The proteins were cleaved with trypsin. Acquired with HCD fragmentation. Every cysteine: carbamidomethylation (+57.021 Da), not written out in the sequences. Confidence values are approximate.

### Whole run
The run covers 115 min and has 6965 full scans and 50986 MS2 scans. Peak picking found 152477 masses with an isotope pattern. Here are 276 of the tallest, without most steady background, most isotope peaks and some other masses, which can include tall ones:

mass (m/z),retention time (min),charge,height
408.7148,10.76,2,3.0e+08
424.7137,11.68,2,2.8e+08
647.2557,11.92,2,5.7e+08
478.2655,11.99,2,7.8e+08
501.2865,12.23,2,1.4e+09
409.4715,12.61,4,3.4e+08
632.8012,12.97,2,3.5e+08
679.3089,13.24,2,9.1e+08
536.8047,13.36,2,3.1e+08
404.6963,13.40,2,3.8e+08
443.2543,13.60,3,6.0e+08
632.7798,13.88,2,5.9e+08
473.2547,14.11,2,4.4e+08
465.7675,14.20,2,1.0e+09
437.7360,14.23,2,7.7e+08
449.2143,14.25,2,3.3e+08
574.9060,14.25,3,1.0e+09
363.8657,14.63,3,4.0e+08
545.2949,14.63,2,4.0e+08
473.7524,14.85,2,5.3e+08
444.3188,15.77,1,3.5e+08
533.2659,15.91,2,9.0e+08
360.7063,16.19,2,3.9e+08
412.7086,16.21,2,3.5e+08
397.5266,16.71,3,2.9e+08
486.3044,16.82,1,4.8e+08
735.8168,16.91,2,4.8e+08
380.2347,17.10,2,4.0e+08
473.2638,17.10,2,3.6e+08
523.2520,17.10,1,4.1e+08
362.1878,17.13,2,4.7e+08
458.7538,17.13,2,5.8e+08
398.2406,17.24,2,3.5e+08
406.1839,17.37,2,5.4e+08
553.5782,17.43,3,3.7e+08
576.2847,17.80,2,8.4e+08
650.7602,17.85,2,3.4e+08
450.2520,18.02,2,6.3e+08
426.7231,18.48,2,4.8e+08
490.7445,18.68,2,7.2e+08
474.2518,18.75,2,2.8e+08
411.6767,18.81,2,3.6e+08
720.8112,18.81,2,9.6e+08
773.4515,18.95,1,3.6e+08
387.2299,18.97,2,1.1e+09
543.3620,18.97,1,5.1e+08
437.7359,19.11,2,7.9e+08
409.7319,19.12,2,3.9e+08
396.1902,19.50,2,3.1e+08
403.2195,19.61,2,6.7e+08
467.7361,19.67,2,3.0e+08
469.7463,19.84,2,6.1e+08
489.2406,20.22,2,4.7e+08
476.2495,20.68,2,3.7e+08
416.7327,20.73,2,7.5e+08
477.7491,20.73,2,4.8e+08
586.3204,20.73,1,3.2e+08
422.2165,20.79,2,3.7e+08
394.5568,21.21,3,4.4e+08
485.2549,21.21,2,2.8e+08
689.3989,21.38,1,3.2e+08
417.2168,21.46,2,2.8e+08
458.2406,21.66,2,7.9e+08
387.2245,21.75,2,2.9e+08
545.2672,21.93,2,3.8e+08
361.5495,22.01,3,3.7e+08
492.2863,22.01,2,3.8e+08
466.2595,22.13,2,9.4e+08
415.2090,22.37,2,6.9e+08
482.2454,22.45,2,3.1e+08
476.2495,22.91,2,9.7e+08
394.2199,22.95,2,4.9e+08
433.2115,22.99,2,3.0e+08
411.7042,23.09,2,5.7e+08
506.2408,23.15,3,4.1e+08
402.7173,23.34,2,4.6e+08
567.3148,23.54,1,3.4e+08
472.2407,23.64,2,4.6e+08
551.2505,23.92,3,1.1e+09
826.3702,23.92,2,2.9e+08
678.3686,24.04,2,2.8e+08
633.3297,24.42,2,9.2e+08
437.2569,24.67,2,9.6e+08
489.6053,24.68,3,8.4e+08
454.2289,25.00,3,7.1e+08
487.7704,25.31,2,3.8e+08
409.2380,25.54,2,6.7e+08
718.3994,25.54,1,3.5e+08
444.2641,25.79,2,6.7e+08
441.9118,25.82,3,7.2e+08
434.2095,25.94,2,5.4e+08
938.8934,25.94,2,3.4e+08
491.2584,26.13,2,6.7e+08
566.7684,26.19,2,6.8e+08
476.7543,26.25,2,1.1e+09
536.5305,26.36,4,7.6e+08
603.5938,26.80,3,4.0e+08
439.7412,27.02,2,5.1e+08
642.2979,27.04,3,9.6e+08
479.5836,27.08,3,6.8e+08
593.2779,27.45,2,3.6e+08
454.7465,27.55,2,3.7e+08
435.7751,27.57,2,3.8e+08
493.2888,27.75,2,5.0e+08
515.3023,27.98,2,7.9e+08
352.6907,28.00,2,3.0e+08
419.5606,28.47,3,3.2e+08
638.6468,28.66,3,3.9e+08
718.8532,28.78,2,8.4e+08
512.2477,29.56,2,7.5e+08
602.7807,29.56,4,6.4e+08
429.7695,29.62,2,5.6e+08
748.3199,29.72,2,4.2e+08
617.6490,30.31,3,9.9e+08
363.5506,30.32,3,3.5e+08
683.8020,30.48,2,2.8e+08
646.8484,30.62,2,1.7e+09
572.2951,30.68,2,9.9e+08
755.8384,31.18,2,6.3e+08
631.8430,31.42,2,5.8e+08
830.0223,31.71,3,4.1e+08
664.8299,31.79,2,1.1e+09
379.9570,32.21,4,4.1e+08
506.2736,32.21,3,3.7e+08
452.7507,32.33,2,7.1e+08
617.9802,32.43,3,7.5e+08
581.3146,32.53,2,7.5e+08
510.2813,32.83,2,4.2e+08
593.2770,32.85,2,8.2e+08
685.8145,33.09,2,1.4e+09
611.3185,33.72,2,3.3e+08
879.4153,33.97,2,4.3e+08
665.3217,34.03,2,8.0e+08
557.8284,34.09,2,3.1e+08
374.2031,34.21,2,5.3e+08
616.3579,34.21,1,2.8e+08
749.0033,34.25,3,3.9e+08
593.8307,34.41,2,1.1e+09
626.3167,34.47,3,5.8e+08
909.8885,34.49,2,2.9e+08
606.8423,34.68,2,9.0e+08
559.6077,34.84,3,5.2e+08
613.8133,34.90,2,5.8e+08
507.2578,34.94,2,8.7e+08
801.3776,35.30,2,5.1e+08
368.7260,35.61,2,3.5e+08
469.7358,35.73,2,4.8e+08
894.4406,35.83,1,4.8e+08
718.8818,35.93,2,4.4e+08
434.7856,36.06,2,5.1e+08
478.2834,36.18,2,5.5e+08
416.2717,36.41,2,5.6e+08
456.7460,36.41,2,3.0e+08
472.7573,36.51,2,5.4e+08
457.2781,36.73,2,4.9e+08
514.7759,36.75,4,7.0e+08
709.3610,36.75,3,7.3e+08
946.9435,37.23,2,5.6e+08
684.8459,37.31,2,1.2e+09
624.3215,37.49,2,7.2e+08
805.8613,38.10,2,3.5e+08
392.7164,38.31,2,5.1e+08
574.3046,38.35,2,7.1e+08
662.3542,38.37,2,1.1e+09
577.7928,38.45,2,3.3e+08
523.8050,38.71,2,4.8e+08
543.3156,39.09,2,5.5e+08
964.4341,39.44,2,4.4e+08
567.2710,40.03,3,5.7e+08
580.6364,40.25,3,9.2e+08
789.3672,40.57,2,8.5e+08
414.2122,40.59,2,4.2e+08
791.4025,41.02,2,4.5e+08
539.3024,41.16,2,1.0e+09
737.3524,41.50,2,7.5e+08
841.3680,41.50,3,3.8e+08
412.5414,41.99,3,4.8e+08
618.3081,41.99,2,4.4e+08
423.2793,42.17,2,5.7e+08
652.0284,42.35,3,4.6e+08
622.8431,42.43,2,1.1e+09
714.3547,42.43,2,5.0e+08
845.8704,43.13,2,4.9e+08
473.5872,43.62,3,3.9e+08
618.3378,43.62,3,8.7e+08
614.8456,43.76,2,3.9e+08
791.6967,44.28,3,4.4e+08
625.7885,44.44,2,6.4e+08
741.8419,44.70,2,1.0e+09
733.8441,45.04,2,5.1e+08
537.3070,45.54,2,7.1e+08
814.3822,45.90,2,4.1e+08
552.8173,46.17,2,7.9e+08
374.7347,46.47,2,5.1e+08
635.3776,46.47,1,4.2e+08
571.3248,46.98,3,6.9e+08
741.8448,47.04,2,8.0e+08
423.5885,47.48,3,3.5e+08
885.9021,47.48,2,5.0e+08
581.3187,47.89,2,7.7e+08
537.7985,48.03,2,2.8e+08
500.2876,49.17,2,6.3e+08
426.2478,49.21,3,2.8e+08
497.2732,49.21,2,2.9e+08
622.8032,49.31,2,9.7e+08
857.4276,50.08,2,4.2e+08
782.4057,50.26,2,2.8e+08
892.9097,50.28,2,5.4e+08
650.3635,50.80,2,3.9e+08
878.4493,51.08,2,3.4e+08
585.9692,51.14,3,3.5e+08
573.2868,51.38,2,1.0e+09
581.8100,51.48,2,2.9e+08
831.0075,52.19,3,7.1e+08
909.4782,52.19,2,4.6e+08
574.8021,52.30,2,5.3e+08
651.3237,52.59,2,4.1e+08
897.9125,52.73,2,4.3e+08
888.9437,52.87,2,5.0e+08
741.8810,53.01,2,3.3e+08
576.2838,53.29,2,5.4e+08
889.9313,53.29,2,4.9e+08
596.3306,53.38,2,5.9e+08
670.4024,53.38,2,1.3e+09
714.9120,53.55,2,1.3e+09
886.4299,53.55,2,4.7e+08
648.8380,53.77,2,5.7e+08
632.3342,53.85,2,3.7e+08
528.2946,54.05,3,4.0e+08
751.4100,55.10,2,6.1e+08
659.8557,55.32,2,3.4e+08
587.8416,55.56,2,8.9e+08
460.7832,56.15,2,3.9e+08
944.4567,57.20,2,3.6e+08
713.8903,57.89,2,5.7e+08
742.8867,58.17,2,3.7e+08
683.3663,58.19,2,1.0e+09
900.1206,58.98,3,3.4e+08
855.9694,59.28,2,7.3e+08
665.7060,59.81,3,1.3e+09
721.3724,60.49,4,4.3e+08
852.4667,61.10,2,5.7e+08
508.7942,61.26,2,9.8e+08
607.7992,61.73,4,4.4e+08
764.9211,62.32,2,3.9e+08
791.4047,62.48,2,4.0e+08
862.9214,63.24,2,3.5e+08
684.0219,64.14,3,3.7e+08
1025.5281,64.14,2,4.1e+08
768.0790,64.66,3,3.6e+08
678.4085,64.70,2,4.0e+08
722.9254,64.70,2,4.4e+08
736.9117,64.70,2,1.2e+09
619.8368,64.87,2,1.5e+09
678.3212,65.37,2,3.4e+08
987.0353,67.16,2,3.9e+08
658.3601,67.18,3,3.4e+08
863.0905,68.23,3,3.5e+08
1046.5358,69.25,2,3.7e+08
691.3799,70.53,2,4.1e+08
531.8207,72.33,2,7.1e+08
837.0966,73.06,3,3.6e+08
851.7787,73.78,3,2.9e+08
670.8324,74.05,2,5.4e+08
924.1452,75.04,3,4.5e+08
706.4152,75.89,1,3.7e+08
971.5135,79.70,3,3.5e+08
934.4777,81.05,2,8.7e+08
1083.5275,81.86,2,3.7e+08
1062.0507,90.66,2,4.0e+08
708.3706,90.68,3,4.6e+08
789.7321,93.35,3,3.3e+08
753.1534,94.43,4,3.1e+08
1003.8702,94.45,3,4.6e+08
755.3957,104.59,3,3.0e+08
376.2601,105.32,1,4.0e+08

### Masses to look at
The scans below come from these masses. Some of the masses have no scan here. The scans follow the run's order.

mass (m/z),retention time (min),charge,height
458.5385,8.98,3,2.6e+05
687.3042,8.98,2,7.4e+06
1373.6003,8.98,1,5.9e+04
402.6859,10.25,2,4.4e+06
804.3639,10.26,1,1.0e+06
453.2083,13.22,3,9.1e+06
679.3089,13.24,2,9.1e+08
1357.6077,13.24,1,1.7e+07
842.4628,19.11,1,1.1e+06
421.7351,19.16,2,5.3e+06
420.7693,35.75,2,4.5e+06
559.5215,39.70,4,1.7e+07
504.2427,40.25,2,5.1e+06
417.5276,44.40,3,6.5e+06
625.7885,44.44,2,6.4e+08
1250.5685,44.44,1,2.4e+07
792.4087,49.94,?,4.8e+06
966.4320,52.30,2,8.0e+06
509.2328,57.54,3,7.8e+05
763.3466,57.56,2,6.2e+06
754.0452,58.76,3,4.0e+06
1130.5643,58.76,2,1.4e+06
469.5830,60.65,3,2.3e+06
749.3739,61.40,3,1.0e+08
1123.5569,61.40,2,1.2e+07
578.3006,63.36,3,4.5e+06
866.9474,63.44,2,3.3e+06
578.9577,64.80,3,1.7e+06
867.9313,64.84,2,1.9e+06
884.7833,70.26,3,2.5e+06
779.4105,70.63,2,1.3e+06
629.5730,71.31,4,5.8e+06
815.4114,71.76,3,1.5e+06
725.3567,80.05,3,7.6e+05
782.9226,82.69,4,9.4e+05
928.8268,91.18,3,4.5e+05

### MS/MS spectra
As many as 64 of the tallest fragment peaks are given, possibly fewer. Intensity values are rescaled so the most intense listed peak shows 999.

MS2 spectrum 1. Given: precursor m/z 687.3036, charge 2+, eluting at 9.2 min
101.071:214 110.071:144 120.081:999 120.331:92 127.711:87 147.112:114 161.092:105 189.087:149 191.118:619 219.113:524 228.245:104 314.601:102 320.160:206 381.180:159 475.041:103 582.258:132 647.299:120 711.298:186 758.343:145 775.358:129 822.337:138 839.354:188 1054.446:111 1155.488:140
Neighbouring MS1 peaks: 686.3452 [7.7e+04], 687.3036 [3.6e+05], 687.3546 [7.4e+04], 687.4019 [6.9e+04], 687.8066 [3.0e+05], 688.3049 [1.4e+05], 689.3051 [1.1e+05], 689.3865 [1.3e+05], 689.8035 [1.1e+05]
Annotated peaks: 147.112 = y1 +K | 381.180 = y3 +SM[Oxidation] | 582.258 = y5 +SN | 711.298 = y6 +E | 839.354 = y7 +Q | 1054.446 = y9 +SQ | 1155.488 = y10 +T | 219.113 = b2 +FA | 320.160 = b3 +T | 647.299 = y6-CH4SO | 775.358 = y7-CH4SO | 822.337 = y7-NH3 | 191.118 = a2 | 161.092 = internal TS-CO | 189.087 = internal TS | 101.071 = imm(Q) | 120.081 = imm(F)
Likeliest peptide: FATSQQESNSM[Oxidation]K - 0.99

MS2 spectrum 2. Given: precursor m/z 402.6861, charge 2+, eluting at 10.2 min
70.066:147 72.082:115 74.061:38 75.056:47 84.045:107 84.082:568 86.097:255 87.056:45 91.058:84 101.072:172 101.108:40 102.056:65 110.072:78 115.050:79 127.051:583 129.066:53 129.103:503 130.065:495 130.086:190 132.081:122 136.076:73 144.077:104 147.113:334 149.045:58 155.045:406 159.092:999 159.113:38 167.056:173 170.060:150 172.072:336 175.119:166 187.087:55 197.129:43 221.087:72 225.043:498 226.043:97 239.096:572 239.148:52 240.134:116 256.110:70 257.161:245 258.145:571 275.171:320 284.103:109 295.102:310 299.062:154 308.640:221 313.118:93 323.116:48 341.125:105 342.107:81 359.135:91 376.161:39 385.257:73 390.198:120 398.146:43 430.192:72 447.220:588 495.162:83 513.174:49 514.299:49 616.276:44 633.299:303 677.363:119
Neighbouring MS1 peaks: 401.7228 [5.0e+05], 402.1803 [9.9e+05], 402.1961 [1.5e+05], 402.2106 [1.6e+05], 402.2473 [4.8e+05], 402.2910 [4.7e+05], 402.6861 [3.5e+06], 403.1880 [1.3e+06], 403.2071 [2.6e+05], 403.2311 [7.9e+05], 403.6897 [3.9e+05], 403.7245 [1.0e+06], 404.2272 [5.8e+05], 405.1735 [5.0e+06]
Annotated peaks: 147.113 = y1 +K | 275.171 = y2 +Q | 390.198 = y3 +D | 447.220 = y4 +G | 633.299 = y5 +W | 172.072 = b2 +GN | 129.103 = y1-H2O | 130.086 = y1-NH3 | 257.161 = y2-H2O | 258.145 = y2-NH3 | 430.192 = y4-NH3 | 616.276 = y5-NH3 | 308.640 = y5-NH3++ | 155.045 = b2-NH3 | 341.125 = b3-NH3 | 398.146 = b4-NH3 | 513.174 = b5-NH3 | 144.077 = a2 | 359.135 = internal WGD | 84.045 = imm(Q-NH3) | 84.082 = imm(K-NH3) | 87.056 = imm(N) | 101.072 = imm(Q) | 101.108 = imm(K) | 159.092 = imm(W)
Likeliest peptide: GNWGDQK - 0.99

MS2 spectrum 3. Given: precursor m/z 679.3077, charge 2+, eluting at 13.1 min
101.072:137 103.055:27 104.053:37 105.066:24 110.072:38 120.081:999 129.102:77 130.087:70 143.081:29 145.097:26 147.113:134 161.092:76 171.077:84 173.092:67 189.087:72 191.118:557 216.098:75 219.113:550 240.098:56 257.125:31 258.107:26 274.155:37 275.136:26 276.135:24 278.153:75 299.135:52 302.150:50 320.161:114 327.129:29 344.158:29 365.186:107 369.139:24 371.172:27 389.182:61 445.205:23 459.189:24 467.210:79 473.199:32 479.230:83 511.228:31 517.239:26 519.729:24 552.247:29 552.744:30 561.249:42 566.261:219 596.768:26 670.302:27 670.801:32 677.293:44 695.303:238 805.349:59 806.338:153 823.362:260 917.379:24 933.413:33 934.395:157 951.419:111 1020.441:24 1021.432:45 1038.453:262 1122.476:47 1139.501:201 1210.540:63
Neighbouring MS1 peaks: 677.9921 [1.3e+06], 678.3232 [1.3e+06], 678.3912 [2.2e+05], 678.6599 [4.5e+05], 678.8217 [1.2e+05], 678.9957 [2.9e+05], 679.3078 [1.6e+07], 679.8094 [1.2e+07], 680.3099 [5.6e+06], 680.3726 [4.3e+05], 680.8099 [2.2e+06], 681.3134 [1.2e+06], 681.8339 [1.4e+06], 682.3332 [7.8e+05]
Against scan 1, the neutral mass is about 15.99 Da lighter. Recurring here: that scan's b2, b3 and y1. Moved by the same mass: scan 1's y3 to 365.186, y5 to 566.261, y6 to 695.303, y7 to 823.362, y9 to 1038.453.
Annotated peaks: 147.113 = y1 +K | 278.153 = y2 +M | 365.186 = y3 +S | 479.230 = y4 +N | 566.261 = y5 +S | 695.303 = y6 +E | 823.362 = y7 +Q | 951.419 = y8 +Q | 1038.453 = y9 +S | 519.729 = y9++ | 1139.501 = y10 +T | 1210.540 = y11 +A | 219.113 = b2 +FA | 320.161 = b3 +T | 129.102 = y1-H2O | 130.087 = y1-NH3 | 677.293 = y6-H2O | 805.349 = y7-H2O | 806.338 = y7-NH3 | 933.413 = y8-H2O | 934.395 = y8-NH3 | 467.210 = y8-H2O++ | 1020.441 = y9-H2O | 1021.432 = y9-NH3 | 1122.476 = y10-NH3 | 561.249 = y10-H2O++ | 596.768 = y11-H2O++ | 302.150 = b3-H2O | 389.182 = b4-H2O | 517.239 = b5-H2O | 191.118 = a2 | 670.302 = parent-H2O++ | 145.097 = internal AT-CO | 161.092 = internal TS-CO | 171.077 = internal TS-H2O | 173.092 = internal AT | 189.087 = internal TS | 216.098 = internal SQ | 240.098 = internal QE-H2O | 257.125 = internal QQ | 258.107 = internal QE | 344.158 = internal SQQ | 445.205 = internal TSQQ | 473.199 = internal SQQE | 101.072 = imm(Q) | 104.053 = imm(M) | 120.081 = imm(F) | 670.801 = parent-H2O++ isotope
Likeliest peptide: FATSQQESNSMK - 0.99

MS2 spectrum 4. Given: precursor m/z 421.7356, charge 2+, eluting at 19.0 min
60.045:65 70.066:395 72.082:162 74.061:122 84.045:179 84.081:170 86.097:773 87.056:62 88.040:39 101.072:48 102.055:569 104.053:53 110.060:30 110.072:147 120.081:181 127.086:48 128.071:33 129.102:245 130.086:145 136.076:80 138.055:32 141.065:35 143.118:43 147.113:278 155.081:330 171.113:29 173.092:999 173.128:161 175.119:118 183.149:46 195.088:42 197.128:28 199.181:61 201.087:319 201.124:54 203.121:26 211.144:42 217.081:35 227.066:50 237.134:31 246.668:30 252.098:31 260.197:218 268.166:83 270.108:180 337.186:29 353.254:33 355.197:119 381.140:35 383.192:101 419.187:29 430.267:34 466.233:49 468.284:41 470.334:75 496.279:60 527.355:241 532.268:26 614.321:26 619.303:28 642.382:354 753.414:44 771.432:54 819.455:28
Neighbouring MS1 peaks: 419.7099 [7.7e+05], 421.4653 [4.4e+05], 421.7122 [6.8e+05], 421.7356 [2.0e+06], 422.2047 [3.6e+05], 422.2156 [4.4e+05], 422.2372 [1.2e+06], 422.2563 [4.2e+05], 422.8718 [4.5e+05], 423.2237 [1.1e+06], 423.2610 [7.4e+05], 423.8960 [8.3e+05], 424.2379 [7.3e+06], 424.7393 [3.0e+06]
Annotated peaks: 147.113 = y1 +K | 260.197 = y2 +L | 470.334 = y4 +PL | 527.355 = y5 +G | 642.382 = y6 +D | 771.432 = y7 +E | 201.087 = b2 +AE | 129.102 = y1-H2O | 130.086 = y1-NH3 | 753.414 = y7-H2O | 173.092 = a2 | 127.086 = internal GP-CO | 155.081 = internal GP | 183.149 = internal PL-CO | 211.144 = internal PL | 268.166 = internal GPL | 270.108 = internal DGP | 383.192 = internal DGPL | 70.066 = imm(P) | 84.045 = imm(E-H2O) | 84.081 = imm(K-NH3) | 86.097 = imm(L/I) | 88.040 = imm(D) | 102.055 = imm(E)
Likeliest peptide: AEDGPLLK - 0.99

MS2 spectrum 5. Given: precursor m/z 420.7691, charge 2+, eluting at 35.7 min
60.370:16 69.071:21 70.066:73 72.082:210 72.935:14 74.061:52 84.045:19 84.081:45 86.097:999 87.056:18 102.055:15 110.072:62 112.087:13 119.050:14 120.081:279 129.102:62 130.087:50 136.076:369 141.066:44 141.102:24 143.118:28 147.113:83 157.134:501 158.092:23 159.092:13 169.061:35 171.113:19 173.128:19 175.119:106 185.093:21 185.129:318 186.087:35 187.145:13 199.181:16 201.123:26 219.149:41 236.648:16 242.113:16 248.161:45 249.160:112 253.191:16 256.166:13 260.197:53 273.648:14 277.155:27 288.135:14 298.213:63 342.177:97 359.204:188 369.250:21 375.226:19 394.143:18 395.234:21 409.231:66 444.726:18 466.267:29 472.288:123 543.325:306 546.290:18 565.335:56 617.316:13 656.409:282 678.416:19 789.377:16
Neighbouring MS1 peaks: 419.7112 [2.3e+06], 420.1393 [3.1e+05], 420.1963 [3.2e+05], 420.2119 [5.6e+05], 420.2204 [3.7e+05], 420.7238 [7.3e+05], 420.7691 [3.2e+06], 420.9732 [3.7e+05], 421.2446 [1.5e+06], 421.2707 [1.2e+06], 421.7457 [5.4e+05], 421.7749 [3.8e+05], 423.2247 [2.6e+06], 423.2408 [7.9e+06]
Annotated peaks: 175.119 = y1 +R | 359.204 = y3 +PS | 472.288 = y4 +L | 236.648 = y4++ | 543.325 = y5 +A | 656.409 = y6 +I | 185.129 = b2 +AI | 298.213 = b3 +I | 369.250 = b4 +A | 158.092 = y1-NH3 | 342.177 = y3-NH3 | 157.134 = a2 | 185.093 = internal PS | 70.066 = imm(P) | 86.097 = imm(L/I) | 112.087 = imm(R-NH3)
Likeliest peptide: AIIALPSR - 0.95

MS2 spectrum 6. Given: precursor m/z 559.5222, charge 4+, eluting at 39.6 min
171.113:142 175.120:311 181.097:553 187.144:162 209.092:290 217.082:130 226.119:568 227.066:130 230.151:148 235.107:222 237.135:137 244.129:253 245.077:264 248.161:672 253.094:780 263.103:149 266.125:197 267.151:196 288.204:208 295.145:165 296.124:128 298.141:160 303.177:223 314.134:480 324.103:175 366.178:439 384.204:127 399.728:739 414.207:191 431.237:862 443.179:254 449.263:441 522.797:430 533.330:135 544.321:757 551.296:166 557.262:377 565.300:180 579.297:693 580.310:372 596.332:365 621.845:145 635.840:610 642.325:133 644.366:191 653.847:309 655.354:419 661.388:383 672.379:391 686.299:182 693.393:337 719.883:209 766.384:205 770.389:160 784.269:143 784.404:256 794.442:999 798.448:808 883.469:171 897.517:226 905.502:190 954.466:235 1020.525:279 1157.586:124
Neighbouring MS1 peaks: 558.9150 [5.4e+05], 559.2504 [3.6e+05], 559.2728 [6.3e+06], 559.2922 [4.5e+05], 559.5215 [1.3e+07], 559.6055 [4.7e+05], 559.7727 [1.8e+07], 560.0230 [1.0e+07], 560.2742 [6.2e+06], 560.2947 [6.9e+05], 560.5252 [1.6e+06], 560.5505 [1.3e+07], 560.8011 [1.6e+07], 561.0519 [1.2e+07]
Annotated peaks: 248.161 = y2 +TK | 533.330 = y5 +TAI | 661.388 = y6 +Q | 798.448 = y7 +H | 399.728 = y7++ | 897.517 = y8 +V | 449.263 = y8++ | 522.797 = y9++ +F | 596.332 = y10++ +F | 653.847 = y11++ +D | 244.129 = b2 +DK | 557.262 = b5 +PTD | 686.299 = b6 +E | 230.151 = y2-H2O | 644.366 = y6-NH3 | 766.384 = y13-H2O++ | 226.119 = b2-H2O | 296.124 = internal PTD-H2O | 314.134 = internal PTD | 384.204 = internal FVH | 443.179 = internal PTDE
Likeliest peptide: DKPTDENEDFFVHQTAITK - 0.99

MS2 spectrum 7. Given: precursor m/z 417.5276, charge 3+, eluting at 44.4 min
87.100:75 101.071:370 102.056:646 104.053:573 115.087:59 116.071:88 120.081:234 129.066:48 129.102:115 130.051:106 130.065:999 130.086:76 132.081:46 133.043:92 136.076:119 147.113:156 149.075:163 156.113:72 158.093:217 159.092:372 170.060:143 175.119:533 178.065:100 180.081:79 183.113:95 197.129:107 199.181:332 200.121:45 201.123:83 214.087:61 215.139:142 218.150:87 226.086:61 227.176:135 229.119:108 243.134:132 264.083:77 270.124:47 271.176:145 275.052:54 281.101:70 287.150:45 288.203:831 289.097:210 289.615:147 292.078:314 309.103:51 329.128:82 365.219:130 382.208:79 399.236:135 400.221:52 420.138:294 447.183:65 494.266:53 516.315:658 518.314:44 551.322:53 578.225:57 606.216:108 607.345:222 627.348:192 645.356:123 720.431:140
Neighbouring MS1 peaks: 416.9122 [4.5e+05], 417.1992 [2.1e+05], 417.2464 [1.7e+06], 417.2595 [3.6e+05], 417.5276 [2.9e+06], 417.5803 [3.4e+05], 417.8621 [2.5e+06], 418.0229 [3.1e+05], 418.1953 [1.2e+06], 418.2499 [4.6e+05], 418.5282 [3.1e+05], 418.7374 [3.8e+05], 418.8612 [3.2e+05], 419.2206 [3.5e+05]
Annotated peaks: 175.119 = y1 +R | 288.203 = y2 +I | 516.315 = y4 +VE | 645.356 = y5 +E | 292.078 = b2 +MC | 420.138 = b3 +Q | 606.216 = b4 +W | 158.093 = y1-NH3 | 271.176 = y2-NH3 | 399.236 = y3-H2O | 400.221 = y3-NH3 | 200.121 = y3-H2O++ | 627.348 = y5-H2O | 264.083 = a2 | 578.225 = a4 | 201.123 = internal EV-CO | 215.139 = internal EI-CO | 229.119 = internal EV | 243.134 = internal EI | 289.097 = internal CQ | 101.071 = imm(Q) | 102.056 = imm(E) | 104.053 = imm(M) | 133.043 = imm(C(cam)) | 159.092 = imm(W)
Likeliest peptide: MCQWEVEIR - 0.99

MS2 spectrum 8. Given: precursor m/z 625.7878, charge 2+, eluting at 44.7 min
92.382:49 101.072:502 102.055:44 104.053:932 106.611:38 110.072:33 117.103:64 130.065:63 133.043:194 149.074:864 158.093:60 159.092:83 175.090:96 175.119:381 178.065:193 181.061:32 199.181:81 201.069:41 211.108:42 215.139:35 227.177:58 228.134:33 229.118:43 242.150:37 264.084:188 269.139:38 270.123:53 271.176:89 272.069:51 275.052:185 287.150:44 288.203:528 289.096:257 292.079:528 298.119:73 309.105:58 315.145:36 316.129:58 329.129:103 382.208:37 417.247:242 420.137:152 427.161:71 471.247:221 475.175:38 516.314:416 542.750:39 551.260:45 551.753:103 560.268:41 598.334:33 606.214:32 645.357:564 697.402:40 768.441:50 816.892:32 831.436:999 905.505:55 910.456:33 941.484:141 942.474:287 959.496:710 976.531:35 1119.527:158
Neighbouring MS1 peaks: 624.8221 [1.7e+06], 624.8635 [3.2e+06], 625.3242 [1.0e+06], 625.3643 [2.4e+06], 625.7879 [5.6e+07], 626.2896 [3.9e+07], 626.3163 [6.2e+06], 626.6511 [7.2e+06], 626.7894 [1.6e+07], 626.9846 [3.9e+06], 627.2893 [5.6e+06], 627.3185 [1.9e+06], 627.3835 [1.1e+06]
The same neutral mass as scan 7, in a different charge state and at about the same time. Shared peaks include scan 7's b2, b3, b4, y1, y2, y4 and y5.
Annotated peaks: 175.119 = y1 +R | 288.203 = y2 +I | 417.247 = y3 +E | 516.314 = y4 +V | 645.357 = y5 +E | 831.436 = y6 +W | 959.496 = y7 +Q | 1119.527 = y8 +C | 560.268 = y8++ | 292.079 = b2 +MC | 420.137 = b3 +Q | 606.214 = b4 +W | 158.093 = y1-NH3 | 271.176 = y2-NH3 | 941.484 = y7-H2O | 942.474 = y7-NH3 | 471.247 = y7-H2O++ | 551.260 = y8-H2O++ | 551.753 = y8-NH3++ | 264.084 = a2 | 211.108 = internal EV-H2O | 229.118 = internal EV | 287.150 = internal QW-CO | 289.096 = internal CQ | 298.119 = internal WE-H2O | 315.145 = internal QW | 316.129 = internal WE | 475.175 = internal CQW | 101.072 = imm(Q) | 102.055 = imm(E) | 104.053 = imm(M) | 133.043 = imm(C(cam)) | 159.092 = imm(W)
Likeliest peptide: MCQWEVEIR - 0.99

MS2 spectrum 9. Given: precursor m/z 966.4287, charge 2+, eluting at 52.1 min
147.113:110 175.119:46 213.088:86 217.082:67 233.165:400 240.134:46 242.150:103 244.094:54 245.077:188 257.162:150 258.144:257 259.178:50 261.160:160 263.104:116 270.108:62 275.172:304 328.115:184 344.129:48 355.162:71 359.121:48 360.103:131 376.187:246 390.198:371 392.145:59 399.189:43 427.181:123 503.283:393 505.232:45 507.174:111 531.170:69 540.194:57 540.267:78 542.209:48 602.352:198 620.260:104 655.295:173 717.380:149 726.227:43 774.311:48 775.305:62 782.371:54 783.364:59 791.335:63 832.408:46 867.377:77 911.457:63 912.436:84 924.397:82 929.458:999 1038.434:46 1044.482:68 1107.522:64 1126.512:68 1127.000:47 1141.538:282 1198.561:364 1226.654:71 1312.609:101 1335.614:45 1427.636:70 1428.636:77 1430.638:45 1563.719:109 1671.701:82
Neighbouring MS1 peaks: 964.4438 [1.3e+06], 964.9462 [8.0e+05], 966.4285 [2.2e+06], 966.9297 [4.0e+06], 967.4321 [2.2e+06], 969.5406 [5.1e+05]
Annotated peaks: 147.113 = y1 +K | 275.172 = y2 +Q | 390.198 = y3 +D | 503.283 = y4 +L | 602.352 = y5 +V | 717.380 = y6 +D | 832.408 = y7 +D | 929.458 = y8 +P | 1044.482 = y9 +D | 1141.538 = y10 +P | 1198.561 = y11 +G | 1312.609 = y12 +N | 1427.636 = y13 +D | 1671.701 = y15 +DE | 261.160 = b2 +LF | 376.187 = b3 +D | 505.232 = b4 +E | 620.260 = b5 +D | 257.162 = y2-H2O | 258.144 = y2-NH3 | 911.457 = y8-H2O | 912.436 = y8-NH3 | 233.165 = a2 | 213.088 = internal PD | 217.082 = internal DE-CO | 244.094 = internal DQ | 245.077 = internal DE | 263.104 = internal FD | 270.108 = internal GPD | 328.115 = internal DPD | 359.121 = internal EDN | 360.103 = internal DED | 392.145 = internal FDE | 427.181 = internal PDDV | 507.174 = internal FDED | 540.194 = internal PDPDD | 540.267 = internal PDDVL | 655.295 = internal PDDVLD | 1428.636 = y13 isotope
Likeliest peptide: LFDEDNGPDPDDVLDQK - 0.99

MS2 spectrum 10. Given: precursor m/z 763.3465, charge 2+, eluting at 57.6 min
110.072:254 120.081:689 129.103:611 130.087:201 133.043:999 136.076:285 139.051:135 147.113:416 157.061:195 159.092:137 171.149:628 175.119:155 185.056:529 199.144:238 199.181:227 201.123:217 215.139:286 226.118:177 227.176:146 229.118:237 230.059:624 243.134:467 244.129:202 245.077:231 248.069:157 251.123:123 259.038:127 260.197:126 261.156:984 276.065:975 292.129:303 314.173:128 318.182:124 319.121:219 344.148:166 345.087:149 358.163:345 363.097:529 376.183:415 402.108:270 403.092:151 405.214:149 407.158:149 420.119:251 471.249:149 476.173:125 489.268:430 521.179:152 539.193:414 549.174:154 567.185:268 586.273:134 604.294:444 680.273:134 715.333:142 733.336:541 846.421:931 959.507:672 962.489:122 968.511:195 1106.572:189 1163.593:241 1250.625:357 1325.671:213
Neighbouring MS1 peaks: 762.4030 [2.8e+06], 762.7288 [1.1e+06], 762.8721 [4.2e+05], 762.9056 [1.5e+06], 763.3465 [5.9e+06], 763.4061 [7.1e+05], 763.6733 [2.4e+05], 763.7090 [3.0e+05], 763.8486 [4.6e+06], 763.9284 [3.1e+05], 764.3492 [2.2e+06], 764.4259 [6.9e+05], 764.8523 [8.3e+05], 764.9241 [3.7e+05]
Annotated peaks: 147.113 = y1 +K | 261.156 = y2 +N | 376.183 = y3 +D | 489.268 = y4 +L | 604.294 = y5 +D | 733.336 = y6 +E | 846.421 = y7 +L | 959.507 = y8 +I | 1106.572 = y9 +F | 1163.593 = y10 +G | 1250.625 = y11 +S | 276.065 = b2 +CD | 363.097 = b3 +S | 420.119 = b4 +G | 567.185 = b5 +F | 680.273 = b6 +I | 129.103 = y1-H2O | 130.087 = y1-NH3 | 244.129 = y2-NH3 | 715.333 = y6-H2O | 358.163 = y6-H2O++ | 345.087 = b3-H2O | 402.108 = b4-H2O | 549.174 = b5-H2O | 133.043 = a1 | 248.069 = a2 | 539.193 = a5 | 199.181 = internal IL-CO | 201.123 = internal DL-CO | 215.139 = internal LE-CO | 227.176 = internal IL | 229.118 = internal DL | 243.134 = internal LE | 245.077 = internal ED | 292.129 = internal SGF | 318.182 = internal GFI | 344.148 = internal DLD | 405.214 = internal SGFI | 407.158 = internal DSGF | 471.249 = internal ILED | 120.081 = imm(F)
Likeliest peptide: CDSGFILEDLDNK - 0.99

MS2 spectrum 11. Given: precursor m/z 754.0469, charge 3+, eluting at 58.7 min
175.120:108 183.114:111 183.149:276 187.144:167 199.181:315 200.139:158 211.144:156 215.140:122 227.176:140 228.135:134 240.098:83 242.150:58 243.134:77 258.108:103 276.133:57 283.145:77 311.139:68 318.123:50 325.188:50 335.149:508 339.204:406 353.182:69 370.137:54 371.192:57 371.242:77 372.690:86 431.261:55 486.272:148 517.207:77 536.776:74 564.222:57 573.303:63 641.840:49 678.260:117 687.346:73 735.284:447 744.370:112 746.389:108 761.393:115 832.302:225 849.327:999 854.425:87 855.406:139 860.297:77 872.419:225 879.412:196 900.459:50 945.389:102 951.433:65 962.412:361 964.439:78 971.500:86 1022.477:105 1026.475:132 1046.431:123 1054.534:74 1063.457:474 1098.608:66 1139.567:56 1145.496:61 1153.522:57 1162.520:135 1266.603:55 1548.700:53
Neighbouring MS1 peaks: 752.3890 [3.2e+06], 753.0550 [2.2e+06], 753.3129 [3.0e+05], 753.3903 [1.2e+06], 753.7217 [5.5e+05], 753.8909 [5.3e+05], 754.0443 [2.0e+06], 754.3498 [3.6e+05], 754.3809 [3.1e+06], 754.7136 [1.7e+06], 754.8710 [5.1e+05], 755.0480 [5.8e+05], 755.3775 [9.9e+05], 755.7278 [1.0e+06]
Annotated peaks: 175.120 = y1 +R | 335.149 = y2 +C | 564.222 = y4 +ND | 678.260 = y5 +N | 735.284 = y6 +G | 849.327 = y7 +N | 962.412 = y8 +I | 1063.457 = y9 +T | 1162.520 = y10 +V | 1548.700 = y14 | 227.176 = b2 +LI | 1098.608 = b10 | 318.123 = y2-NH3 | 832.302 = y7-NH3 | 945.389 = y8-NH3 | 1046.431 = y9-NH3 | 1145.496 = y10-NH3 | 199.181 = a2 | 183.149 = internal IP-CO | 187.144 = internal TI-CO | 200.139 = internal QV-CO | 211.144 = internal IP | 215.140 = internal TI | 228.135 = internal QV | 242.150 = internal IQ | 276.133 = internal QF | 339.204 = internal PIQ | 486.272 = internal PIQF | 573.303 = internal PIQFS | 687.346 = internal PIQFSN
Likeliest peptide: LIPIQFSNGQVTINGNNDCR - 0.99

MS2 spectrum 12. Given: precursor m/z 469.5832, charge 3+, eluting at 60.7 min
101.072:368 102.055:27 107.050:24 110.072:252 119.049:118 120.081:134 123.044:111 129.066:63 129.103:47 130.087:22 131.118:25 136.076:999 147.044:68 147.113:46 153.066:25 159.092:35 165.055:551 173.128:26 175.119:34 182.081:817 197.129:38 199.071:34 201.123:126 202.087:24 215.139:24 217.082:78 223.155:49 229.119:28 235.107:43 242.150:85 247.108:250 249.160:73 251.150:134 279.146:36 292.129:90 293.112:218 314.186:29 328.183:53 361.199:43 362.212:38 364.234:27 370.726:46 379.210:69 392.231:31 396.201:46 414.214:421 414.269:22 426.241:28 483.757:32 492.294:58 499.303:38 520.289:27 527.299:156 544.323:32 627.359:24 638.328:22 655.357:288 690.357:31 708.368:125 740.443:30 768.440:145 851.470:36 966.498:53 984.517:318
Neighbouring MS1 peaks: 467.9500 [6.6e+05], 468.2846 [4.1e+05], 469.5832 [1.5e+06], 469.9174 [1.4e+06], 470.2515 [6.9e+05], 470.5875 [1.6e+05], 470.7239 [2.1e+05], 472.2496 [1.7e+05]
Annotated peaks: 182.081 = y1 +Y | 414.214 = b3 +YIH | 527.299 = b4 +L | 655.357 = b5 +Q | 328.183 = b5++ | 768.440 = b6 +L | 984.517 = b8 +TD | 292.129 = y2-H2O | 293.112 = y2-NH3 | 396.201 = b3-H2O | 638.328 = b5-NH3 | 426.241 = b7-H2O++ | 966.498 = b8-H2O | 483.757 = b8-H2O++ | 249.160 = a2 | 499.303 = a4 | 627.359 = a5 | 740.443 = a6 | 197.129 = internal LT-H2O | 199.071 = internal TD-H2O | 201.123 = internal DI-CO | 215.139 = internal LT | 217.082 = internal TD | 223.155 = internal IH-CO | 229.119 = internal DI | 242.150 = internal LQ | 251.150 = internal IH | 364.234 = internal IHL | 379.210 = internal HLQ | 492.294 = internal IHLQ | 101.072 = imm(Q) | 110.072 = imm(H) | 136.076 = imm(Y)
Likeliest peptide: YIHLQLTDIQY - 0.99

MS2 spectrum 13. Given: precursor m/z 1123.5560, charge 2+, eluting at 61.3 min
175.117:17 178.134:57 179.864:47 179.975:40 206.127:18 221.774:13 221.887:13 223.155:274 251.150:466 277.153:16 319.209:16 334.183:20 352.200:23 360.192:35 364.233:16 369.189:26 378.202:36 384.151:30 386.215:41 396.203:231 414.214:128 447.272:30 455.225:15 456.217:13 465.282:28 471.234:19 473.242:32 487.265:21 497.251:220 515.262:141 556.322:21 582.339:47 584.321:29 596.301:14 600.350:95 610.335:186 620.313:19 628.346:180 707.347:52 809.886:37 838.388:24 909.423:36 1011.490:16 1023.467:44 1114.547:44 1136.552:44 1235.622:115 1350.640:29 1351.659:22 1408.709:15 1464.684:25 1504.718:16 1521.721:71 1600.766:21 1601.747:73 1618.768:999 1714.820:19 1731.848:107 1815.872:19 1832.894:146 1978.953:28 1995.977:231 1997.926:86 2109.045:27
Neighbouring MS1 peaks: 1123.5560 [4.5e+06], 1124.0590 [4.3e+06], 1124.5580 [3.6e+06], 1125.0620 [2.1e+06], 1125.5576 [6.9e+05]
Annotated peaks: 175.117 = y1 +R | 386.215 = y3 +PN | 473.242 = y4 +S | 620.313 = y5 +F | 707.347 = y6 +S | 838.388 = y7 +M | 909.423 = y8 +A | 1023.467 = y9 +N | 1136.552 = y10 +I | 1235.622 = y11 +V | 1350.640 = y12 +D | 1464.684 = y13 +N | 1521.721 = y14 +G | 1618.768 = y15 +P | 809.886 = y15++ | 1731.848 = y16 +L | 1832.894 = y17 +T | 1995.977 = y18 +Y | 2109.045 = y19 +L | 251.150 = b2 +HL | 414.214 = b3 +Y | 515.262 = b4 +T | 628.346 = b5 +L | 1011.490 = b9 | 369.189 = y3-NH3 | 456.217 = y4-NH3 | 1600.766 = y15-H2O | 1601.747 = y15-NH3 | 1714.820 = y16-NH3 | 1815.872 = y17-NH3 | 396.203 = b3-H2O | 497.251 = b4-H2O | 610.335 = b5-H2O | 223.155 = a2 | 487.265 = a4 | 600.350 = a5 | 1114.547 = parent-H2O++ | 277.153 = internal LY | 360.192 = internal LYT-H2O | 378.202 = internal LYT | 384.151 = internal PGND | 596.301 = internal PGNDVI
Likeliest peptide: HLYTLPGNDVINAMSFSPNR - 0.99

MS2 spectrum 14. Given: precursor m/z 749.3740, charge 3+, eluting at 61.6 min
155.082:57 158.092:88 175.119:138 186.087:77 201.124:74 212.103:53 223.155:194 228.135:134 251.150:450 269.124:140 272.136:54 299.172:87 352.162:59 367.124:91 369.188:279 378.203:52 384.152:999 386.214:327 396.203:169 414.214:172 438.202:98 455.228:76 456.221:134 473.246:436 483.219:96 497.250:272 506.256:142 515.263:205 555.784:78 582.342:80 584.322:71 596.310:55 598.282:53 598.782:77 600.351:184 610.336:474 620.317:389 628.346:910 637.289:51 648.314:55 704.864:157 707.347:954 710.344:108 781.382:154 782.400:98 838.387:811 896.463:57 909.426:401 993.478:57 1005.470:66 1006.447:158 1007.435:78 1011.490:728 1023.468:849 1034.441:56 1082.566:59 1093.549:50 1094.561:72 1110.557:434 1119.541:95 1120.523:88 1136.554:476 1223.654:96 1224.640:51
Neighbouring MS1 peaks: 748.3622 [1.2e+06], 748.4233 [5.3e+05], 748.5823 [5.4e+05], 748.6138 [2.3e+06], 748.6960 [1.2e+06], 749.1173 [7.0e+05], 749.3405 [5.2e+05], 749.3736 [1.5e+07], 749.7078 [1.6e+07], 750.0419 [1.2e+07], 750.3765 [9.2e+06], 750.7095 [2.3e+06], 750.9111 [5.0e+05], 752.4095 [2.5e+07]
Same neutral mass as scan 13, at another charge and at about the same time. The peaks in common include scan 13's y3, y4, y5, y6, y7, y8, y9 and y10.
Annotated peaks: 175.119 = y1 +R | 386.214 = y3 +PN | 473.246 = y4 +S | 620.317 = y5 +F | 707.347 = y6 +S | 838.387 = y7 +M | 909.426 = y8 +A | 1023.468 = y9 +N | 1136.554 = y10 +I | 251.150 = b2 +HL | 414.214 = b3 +Y | 515.263 = b4 +T | 628.346 = b5 +L | 896.463 = b8 +PGN | 1011.490 = b9 +D | 1110.557 = b10 +V | 555.784 = b10++ | 1223.654 = b11 +I | 704.864 = b13++ +NA | 158.092 = y1-NH3 | 272.136 = y2-NH3 | 369.188 = y3-NH3 | 456.221 = y4-NH3 | 1006.447 = y9-NH3 | 396.203 = b3-H2O | 497.250 = b4-H2O | 610.336 = b5-H2O | 993.478 = b9-H2O | 223.155 = a2 | 600.351 = a5 | 1082.566 = a10 | 155.082 = internal PG | 186.087 = internal NA | 212.103 = internal PN | 228.135 = internal IN | 269.124 = internal PGN | 299.172 = internal INA | 378.203 = internal LYT | 384.152 = internal PGND | 483.219 = internal PGNDV
Likeliest peptide: HLYTLPGNDVINAMSFSPNR - 0.99

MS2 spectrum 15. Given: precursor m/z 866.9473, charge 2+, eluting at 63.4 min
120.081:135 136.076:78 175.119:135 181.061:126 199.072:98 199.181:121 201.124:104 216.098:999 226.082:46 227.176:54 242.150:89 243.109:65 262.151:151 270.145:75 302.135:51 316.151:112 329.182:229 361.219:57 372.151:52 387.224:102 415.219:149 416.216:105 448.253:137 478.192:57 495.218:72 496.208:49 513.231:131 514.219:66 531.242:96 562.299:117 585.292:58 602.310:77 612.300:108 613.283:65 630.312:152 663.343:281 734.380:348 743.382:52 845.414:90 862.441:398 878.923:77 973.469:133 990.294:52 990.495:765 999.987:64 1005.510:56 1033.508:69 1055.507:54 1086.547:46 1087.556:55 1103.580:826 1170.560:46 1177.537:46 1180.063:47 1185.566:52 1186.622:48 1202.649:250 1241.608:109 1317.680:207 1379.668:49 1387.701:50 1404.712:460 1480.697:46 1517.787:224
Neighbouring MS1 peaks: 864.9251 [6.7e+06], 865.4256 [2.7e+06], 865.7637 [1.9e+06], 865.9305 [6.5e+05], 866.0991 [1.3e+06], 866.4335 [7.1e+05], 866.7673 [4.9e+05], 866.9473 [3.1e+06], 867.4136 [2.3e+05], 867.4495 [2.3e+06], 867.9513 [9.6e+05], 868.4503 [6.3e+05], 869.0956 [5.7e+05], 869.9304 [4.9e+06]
Annotated peaks: 175.119 = y1 +R | 262.151 = y2 +S | 361.219 = y3 +V | 448.253 = y4 +S | 562.299 = y5 +N | 663.343 = y6 +T | 734.380 = y7 +A | 862.441 = y8 +Q | 990.495 = y9 +Q | 1103.580 = y10 +I | 1202.649 = y11 +V | 1317.680 = y12 +D | 1404.712 = y13 +S | 1517.787 = y14 +L | 216.098 = b2 +SQ | 329.182 = b3 +L | 416.216 = b4 +S | 531.242 = b5 +D | 630.312 = b6 +V | 845.414 = y8-NH3 | 973.469 = y9-NH3 | 1086.547 = y10-NH3 | 199.072 = b2-NH3 | 513.231 = b5-H2O | 514.219 = b5-NH3 | 612.300 = b6-H2O | 613.283 = b6-NH3 | 201.124 = internal LS | 242.150 = internal QL | 302.135 = internal SDV | 316.151 = internal LSD | 415.219 = internal LSDV | 1087.556 = y10-NH3 isotope
Likeliest peptide: SQLSDVIQQATNSVSR - 0.99

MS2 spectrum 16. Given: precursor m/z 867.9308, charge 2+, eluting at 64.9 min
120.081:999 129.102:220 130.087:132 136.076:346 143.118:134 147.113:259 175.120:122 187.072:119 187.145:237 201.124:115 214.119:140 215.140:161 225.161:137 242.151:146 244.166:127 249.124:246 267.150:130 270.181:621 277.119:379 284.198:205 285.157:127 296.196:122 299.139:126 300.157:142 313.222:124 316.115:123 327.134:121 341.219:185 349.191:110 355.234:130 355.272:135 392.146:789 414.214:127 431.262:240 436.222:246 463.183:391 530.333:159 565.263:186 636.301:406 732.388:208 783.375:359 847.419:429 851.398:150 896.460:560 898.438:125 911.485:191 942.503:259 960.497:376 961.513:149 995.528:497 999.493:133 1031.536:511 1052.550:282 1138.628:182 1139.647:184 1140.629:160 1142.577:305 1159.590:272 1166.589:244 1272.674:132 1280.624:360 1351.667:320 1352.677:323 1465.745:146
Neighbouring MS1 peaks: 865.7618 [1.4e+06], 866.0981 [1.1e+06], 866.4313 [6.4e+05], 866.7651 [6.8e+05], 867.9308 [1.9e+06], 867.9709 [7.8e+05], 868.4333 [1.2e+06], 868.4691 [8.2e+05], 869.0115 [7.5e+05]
Annotated peaks: 147.113 = y1 +K | 431.262 = y4 +ANV | 530.333 = y5 +V | 732.388 = y7 +SD | 847.419 = y8 +D | 960.497 = y9 +L | 1031.536 = y10 +A | 1159.590 = y11 +Q | 1272.674 = y12 +L | 277.119 = b2 +FE | 392.146 = b3 +D | 463.183 = b4 +A | 129.102 = y1-H2O | 130.087 = y1-NH3 | 1142.577 = y11-NH3 | 249.124 = a2 | 285.157 = internal VAN | 300.157 = internal DAL | 316.115 = internal EDA | 120.081 = imm(F)
Likeliest peptide: FEDALQALDSDVANVK - 0.99
Another precursor seems to contribute: VGILANNGVLFAESAMK, 2+, precursor 867.47. Ions: 270.181 = b3 | 349.191 = y3 | 436.222 = y4 | 565.263 = y5 | 636.301 = y6 | 783.375 = y7 | 896.460 = y8 | 995.528 = y9 | 1052.550 = y10 | 1166.589 = y11 | 1280.624 = y12 | 1351.667 = y13

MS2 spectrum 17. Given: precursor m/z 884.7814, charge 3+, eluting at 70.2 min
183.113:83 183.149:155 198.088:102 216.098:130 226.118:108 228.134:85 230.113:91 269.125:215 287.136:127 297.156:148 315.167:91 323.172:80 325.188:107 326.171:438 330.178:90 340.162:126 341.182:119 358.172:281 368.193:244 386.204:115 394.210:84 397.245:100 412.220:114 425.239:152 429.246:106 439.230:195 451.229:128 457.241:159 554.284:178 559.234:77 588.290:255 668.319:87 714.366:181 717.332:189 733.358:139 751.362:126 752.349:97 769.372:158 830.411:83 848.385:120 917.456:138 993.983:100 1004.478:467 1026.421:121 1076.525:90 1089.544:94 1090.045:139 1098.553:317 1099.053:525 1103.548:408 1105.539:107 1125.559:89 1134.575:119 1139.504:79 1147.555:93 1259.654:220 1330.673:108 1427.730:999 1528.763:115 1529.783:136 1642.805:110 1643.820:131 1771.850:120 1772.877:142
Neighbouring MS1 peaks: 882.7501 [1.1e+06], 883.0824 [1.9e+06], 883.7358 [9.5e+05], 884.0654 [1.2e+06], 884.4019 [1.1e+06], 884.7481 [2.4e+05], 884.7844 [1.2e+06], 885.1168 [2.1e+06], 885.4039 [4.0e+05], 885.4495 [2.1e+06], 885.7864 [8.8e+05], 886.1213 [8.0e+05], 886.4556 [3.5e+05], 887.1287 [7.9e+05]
Annotated peaks: 451.229 = y3 +FER | 226.118 = y3++ | 588.290 = y4 +H | 717.332 = y5 +E | 830.411 = y6 +L | 917.456 = y7 +S | 1004.478 = y8 +S | 1103.548 = y9 +V | 1259.654 = y11 +GV | 1330.673 = y12 +A | 1427.730 = y13 +P | 714.366 = y13++ | 1528.763 = y14 +T | 1642.805 = y15 +N | 1771.850 = y16 +E | 1098.553 = y20++ | 228.134 = b3 +VGA | 315.167 = b4 +S | 386.204 = b5 +A | 457.241 = b6 +A | 554.284 = b7 +P | 287.136 = y2-NH3 | 1089.544 = y20-H2O++ | 1090.045 = y20-NH3++ | 1125.559 = y21-NH3++ | 297.156 = b4-H2O | 368.193 = b5-H2O | 439.230 = b6-H2O | 429.246 = a6 | 198.088 = internal NT-H2O | 216.098 = internal NT | 230.113 = internal ASA | 325.188 = internal PAGV | 326.171 = internal PID | 425.239 = internal PIDV | 1099.053 = y20++ isotope | 1643.820 = y15 isotope
Likeliest peptide: VGASAAPIDVENTPAGVVSSLEHFER - 0.99

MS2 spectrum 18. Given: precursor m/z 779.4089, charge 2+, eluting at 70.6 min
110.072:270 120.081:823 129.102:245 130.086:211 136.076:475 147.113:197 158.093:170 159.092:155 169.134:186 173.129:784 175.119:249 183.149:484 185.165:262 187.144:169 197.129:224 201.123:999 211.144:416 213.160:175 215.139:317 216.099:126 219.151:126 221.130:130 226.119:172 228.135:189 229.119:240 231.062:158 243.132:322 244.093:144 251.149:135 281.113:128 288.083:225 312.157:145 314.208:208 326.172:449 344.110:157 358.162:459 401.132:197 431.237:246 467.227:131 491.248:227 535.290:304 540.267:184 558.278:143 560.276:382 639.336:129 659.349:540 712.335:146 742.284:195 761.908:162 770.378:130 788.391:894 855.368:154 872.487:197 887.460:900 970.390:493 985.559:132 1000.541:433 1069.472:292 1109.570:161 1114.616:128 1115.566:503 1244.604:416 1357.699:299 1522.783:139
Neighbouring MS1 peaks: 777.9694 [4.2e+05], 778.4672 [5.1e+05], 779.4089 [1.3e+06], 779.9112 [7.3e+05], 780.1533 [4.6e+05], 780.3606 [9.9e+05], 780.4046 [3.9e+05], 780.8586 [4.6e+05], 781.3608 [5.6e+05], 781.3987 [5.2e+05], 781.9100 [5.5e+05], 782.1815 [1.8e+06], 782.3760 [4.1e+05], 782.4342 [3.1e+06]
Annotated peaks: 175.119 = y1 +R | 431.237 = y3 +QQ | 560.276 = y4 +E | 659.349 = y5 +V | 788.391 = y6 +E | 887.460 = y7 +V | 1000.541 = y8 +L | 1115.566 = y9 +D | 1244.604 = y10 +E | 1357.699 = y11 +L | 201.123 = b2 +SI | 314.208 = b3 +L | 558.278 = b5 +ED | 158.093 = y1-NH3 | 770.378 = y6-H2O | 540.267 = b5-H2O | 1109.570 = b10-H2O | 173.129 = a2 | 185.165 = internal LV-CO | 213.160 = internal LV | 215.139 = internal LE-CO | 229.119 = internal DL | 243.132 = internal LE | 358.162 = internal LED
Likeliest peptide: SILEDLVEVEQQR - 0.99

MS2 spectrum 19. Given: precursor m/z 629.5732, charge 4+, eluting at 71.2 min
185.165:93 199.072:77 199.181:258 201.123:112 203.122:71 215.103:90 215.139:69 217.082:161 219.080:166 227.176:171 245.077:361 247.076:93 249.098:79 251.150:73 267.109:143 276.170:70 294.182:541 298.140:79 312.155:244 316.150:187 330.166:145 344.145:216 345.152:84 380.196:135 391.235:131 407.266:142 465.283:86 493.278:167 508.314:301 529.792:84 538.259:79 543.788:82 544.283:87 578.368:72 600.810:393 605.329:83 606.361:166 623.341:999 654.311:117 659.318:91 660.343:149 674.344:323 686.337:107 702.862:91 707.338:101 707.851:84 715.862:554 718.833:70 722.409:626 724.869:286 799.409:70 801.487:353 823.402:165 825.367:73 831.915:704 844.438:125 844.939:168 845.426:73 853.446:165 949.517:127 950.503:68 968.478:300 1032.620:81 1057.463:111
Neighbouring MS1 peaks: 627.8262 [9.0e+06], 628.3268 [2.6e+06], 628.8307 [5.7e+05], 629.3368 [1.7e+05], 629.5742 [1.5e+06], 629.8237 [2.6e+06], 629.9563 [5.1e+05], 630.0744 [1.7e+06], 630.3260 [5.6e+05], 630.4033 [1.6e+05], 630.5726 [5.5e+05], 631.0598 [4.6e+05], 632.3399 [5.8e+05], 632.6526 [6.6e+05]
Annotated peaks: 294.182 = y2 +FK | 407.266 = y3 +L | 508.314 = y4 +T | 623.341 = y5 +D | 722.409 = y6 +V | 853.446 = y7 +M | 968.478 = y8 +D | 227.176 = b2 +IL | 493.278 = b4 +EH | 606.361 = b5 +L | 949.517 = b8 +TQN | 543.788 = b9++ +H | 600.810 = b10++ +N | 674.344 = b11++ +F | 724.869 = b12++ +T | 831.915 = b14++ +VD | 276.170 = y2-H2O | 605.329 = y5-H2O | 715.862 = b12-H2O++ | 823.402 = b14-NH3++ | 199.181 = a2 | 465.283 = a4 | 578.368 = a5 | 199.072 = internal DT-H2O | 201.123 = internal TV | 215.103 = internal VD | 215.139 = internal LT | 217.082 = internal DT | 219.080 = internal DM-CO | 247.076 = internal DM | 249.098 = internal EH-H2O | 251.150 = internal HL | 267.109 = internal EH | 298.140 = internal TVD-H2O | 312.155 = internal DTL-H2O | 316.150 = internal TVD | 330.166 = internal DTL | 380.196 = internal LEH
Likeliest peptide: ILEHLTQNHNFTVDMVDTLFK - 0.99

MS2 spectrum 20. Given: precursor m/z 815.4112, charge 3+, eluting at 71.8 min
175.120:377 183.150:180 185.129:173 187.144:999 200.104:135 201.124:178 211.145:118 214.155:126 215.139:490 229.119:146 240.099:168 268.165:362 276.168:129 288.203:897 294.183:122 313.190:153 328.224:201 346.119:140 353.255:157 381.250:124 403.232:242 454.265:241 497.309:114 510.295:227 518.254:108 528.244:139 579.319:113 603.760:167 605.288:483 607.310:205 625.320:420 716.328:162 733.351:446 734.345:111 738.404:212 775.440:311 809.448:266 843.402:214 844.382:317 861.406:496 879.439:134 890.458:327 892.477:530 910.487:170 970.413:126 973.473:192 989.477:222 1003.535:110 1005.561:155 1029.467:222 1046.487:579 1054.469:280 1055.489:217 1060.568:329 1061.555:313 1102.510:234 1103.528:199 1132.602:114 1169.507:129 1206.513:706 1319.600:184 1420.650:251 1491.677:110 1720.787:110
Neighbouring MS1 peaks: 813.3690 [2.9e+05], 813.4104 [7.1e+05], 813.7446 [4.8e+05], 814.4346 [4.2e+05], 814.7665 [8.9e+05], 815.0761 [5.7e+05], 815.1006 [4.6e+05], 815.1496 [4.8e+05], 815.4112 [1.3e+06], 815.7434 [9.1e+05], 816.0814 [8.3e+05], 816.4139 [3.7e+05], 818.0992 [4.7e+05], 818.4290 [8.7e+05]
Annotated peaks: 175.120 = y1 +R | 288.203 = y2 +L | 403.232 = y3 +D | 518.254 = y4 +D | 605.288 = y5 +S | 733.351 = y6 +Q | 861.406 = y7 +Q | 989.477 = y8 +Q | 1046.487 = y9 +G | 1206.513 = y10 +C | 603.760 = y10++ | 1319.600 = y11 +L | 1420.650 = y12 +T | 1491.677 = y13 +A | 215.139 = b2 +TI | 716.328 = y6-NH3 | 843.402 = y7-H2O | 844.382 = y7-NH3 | 1029.467 = y9-NH3 | 294.183 = b3-H2O | 1005.561 = b10-H2O | 187.144 = a2 | 183.150 = internal IP-CO | 185.129 = internal LA | 201.124 = internal DL-CO | 211.145 = internal IP | 229.119 = internal DL | 268.165 = internal PLG | 346.119 = internal CGQ | 381.250 = internal IPLG | 510.295 = internal PLGLE | 625.320 = internal PLGLED
Likeliest peptide: TIPLGLEDLATLCGQQQSDDLR at M+1 - 0.99

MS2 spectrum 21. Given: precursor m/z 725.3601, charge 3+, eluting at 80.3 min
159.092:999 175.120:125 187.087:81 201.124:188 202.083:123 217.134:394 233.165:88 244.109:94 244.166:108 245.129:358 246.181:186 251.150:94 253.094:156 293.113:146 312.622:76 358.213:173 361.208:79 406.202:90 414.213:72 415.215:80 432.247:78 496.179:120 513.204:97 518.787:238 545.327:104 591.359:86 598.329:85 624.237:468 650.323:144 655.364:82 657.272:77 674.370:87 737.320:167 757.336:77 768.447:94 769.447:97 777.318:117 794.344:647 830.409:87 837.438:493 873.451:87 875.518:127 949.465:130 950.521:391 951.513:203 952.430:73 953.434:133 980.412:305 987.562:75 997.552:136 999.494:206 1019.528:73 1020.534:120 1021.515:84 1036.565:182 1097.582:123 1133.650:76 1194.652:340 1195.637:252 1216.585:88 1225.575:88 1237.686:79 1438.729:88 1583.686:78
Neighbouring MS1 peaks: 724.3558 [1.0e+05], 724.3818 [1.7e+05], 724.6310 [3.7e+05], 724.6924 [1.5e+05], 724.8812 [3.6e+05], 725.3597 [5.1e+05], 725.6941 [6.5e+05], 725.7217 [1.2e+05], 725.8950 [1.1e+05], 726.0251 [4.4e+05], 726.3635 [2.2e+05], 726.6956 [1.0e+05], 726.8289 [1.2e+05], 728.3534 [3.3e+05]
Annotated peaks: 246.181 = y2 +VK | 361.208 = y3 +D | 432.247 = y4 +A | 545.327 = y5 +L | 674.370 = y6 +E | 837.438 = y7 +Y | 950.521 = y8 +I | 1097.582 = y9 +F | 1194.652 = y10 +P | 253.094 = b2 +HD | 496.179 = b4 +EN | 624.237 = b5 +Q | 312.622 = b5++ | 737.320 = b6 +L | 794.344 = b7 +G | 980.412 = b8 +W | 415.215 = y4-NH3 | 777.318 = b7-NH3 | 952.430 = a8 | 217.134 = internal PF-CO | 244.109 = internal GW | 245.129 = internal PF | 293.113 = internal YE | 358.213 = internal PFI | 650.323 = internal PFIYE | 159.092 = imm(W)
Likeliest peptide: HDENQLGWPFIYELADVK - 0.99

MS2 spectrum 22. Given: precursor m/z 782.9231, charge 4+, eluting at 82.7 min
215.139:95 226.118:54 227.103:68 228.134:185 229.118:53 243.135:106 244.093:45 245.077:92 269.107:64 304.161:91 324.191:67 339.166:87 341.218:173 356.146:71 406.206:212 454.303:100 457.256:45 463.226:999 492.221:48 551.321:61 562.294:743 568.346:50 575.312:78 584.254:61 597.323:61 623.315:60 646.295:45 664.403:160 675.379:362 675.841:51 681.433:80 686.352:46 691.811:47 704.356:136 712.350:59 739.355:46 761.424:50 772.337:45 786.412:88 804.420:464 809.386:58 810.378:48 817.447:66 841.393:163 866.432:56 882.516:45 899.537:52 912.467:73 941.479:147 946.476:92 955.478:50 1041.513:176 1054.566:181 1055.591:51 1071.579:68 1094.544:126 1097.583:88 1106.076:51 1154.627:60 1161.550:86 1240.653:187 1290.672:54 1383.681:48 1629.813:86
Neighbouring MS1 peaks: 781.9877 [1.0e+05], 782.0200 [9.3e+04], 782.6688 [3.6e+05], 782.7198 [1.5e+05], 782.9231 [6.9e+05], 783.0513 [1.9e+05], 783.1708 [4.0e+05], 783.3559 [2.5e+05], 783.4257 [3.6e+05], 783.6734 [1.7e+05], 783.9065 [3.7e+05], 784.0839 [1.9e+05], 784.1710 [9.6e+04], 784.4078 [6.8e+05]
Annotated peaks: -
Likeliest peptide: no peptide assigned

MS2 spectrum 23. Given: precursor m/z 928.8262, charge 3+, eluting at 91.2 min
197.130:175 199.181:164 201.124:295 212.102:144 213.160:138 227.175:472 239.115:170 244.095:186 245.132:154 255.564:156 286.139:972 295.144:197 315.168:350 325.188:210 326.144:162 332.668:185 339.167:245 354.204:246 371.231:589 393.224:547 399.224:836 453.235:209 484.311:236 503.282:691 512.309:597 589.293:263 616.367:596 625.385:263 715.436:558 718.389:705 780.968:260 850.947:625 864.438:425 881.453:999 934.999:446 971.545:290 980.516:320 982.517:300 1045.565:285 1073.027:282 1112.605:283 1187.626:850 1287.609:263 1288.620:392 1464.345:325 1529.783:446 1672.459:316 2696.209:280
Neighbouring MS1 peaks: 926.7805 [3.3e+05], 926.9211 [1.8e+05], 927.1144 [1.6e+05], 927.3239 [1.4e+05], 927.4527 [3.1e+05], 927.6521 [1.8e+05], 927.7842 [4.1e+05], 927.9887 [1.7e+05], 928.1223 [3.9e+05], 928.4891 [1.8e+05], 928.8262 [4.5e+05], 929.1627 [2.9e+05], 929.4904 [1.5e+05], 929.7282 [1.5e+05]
Annotated peaks: 503.282 = y4 | 616.367 = y5 +L | 715.436 = y6 +V | 971.545 = y8 +QQ | 1187.626 = y10 +SE | 1529.783 = y13 +DNL | 286.139 = b3 +GDI | 399.224 = b4 +I | 512.309 = b5 +L | 371.231 = y3-NH3 | 484.311 = a5 | 315.168 = internal NLS
Likeliest peptide: GDIILLATDGVWDNLSEQQVLDQLK at M+1 - 0.90

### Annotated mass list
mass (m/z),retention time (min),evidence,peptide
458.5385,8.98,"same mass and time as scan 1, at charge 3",FATSQQESNSM[Oxidation]K
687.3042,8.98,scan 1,FATSQQESNSM[Oxidation]K
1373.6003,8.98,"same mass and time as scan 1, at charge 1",FATSQQESNSM[Oxidation]K
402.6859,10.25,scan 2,GNWGDQK
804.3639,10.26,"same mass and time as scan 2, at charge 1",GNWGDQK
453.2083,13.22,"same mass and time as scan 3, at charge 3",FATSQQESNSMK
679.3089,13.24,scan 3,FATSQQESNSMK
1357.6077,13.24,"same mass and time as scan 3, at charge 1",FATSQQESNSMK
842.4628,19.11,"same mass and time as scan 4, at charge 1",AEDGPLLK
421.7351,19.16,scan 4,AEDGPLLK
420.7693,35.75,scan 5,AIIALPSR
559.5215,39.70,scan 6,DKPTDENEDFFVHQTAITK
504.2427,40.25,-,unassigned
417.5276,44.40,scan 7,MCQWEVEIR
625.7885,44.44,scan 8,MCQWEVEIR
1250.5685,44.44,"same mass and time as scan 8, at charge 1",MCQWEVEIR
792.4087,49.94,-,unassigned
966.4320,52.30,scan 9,LFDEDNGPDPDDVLDQK
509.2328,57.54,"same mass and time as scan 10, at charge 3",CDSGFILEDLDNK
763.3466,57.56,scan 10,CDSGFILEDLDNK
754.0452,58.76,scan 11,LIPIQFSNGQVTINGNNDCR
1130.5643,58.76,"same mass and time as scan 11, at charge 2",LIPIQFSNGQVTINGNNDCR
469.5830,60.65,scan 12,YIHLQLTDIQY
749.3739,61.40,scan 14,HLYTLPGNDVINAMSFSPNR
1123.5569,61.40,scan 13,HLYTLPGNDVINAMSFSPNR
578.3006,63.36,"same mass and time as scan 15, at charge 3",SQLSDVIQQATNSVSR
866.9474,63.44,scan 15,SQLSDVIQQATNSVSR
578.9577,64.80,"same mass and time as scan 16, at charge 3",FEDALQALDSDVANVK
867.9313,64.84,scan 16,FEDALQALDSDVANVK
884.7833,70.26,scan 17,VGASAAPIDVENTPAGVVSSLEHFER
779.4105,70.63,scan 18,SILEDLVEVEQQR
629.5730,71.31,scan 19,ILEHLTQNHNFTVDMVDTLFK
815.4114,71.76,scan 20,TIPLGLEDLATLCGQQQSDDLR at M+1
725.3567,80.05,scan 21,HDENQLGWPFIYELADVK
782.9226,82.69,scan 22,unassigned
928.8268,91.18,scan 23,GDIILLATDGVWDNLSEQQVLDQLK at M+1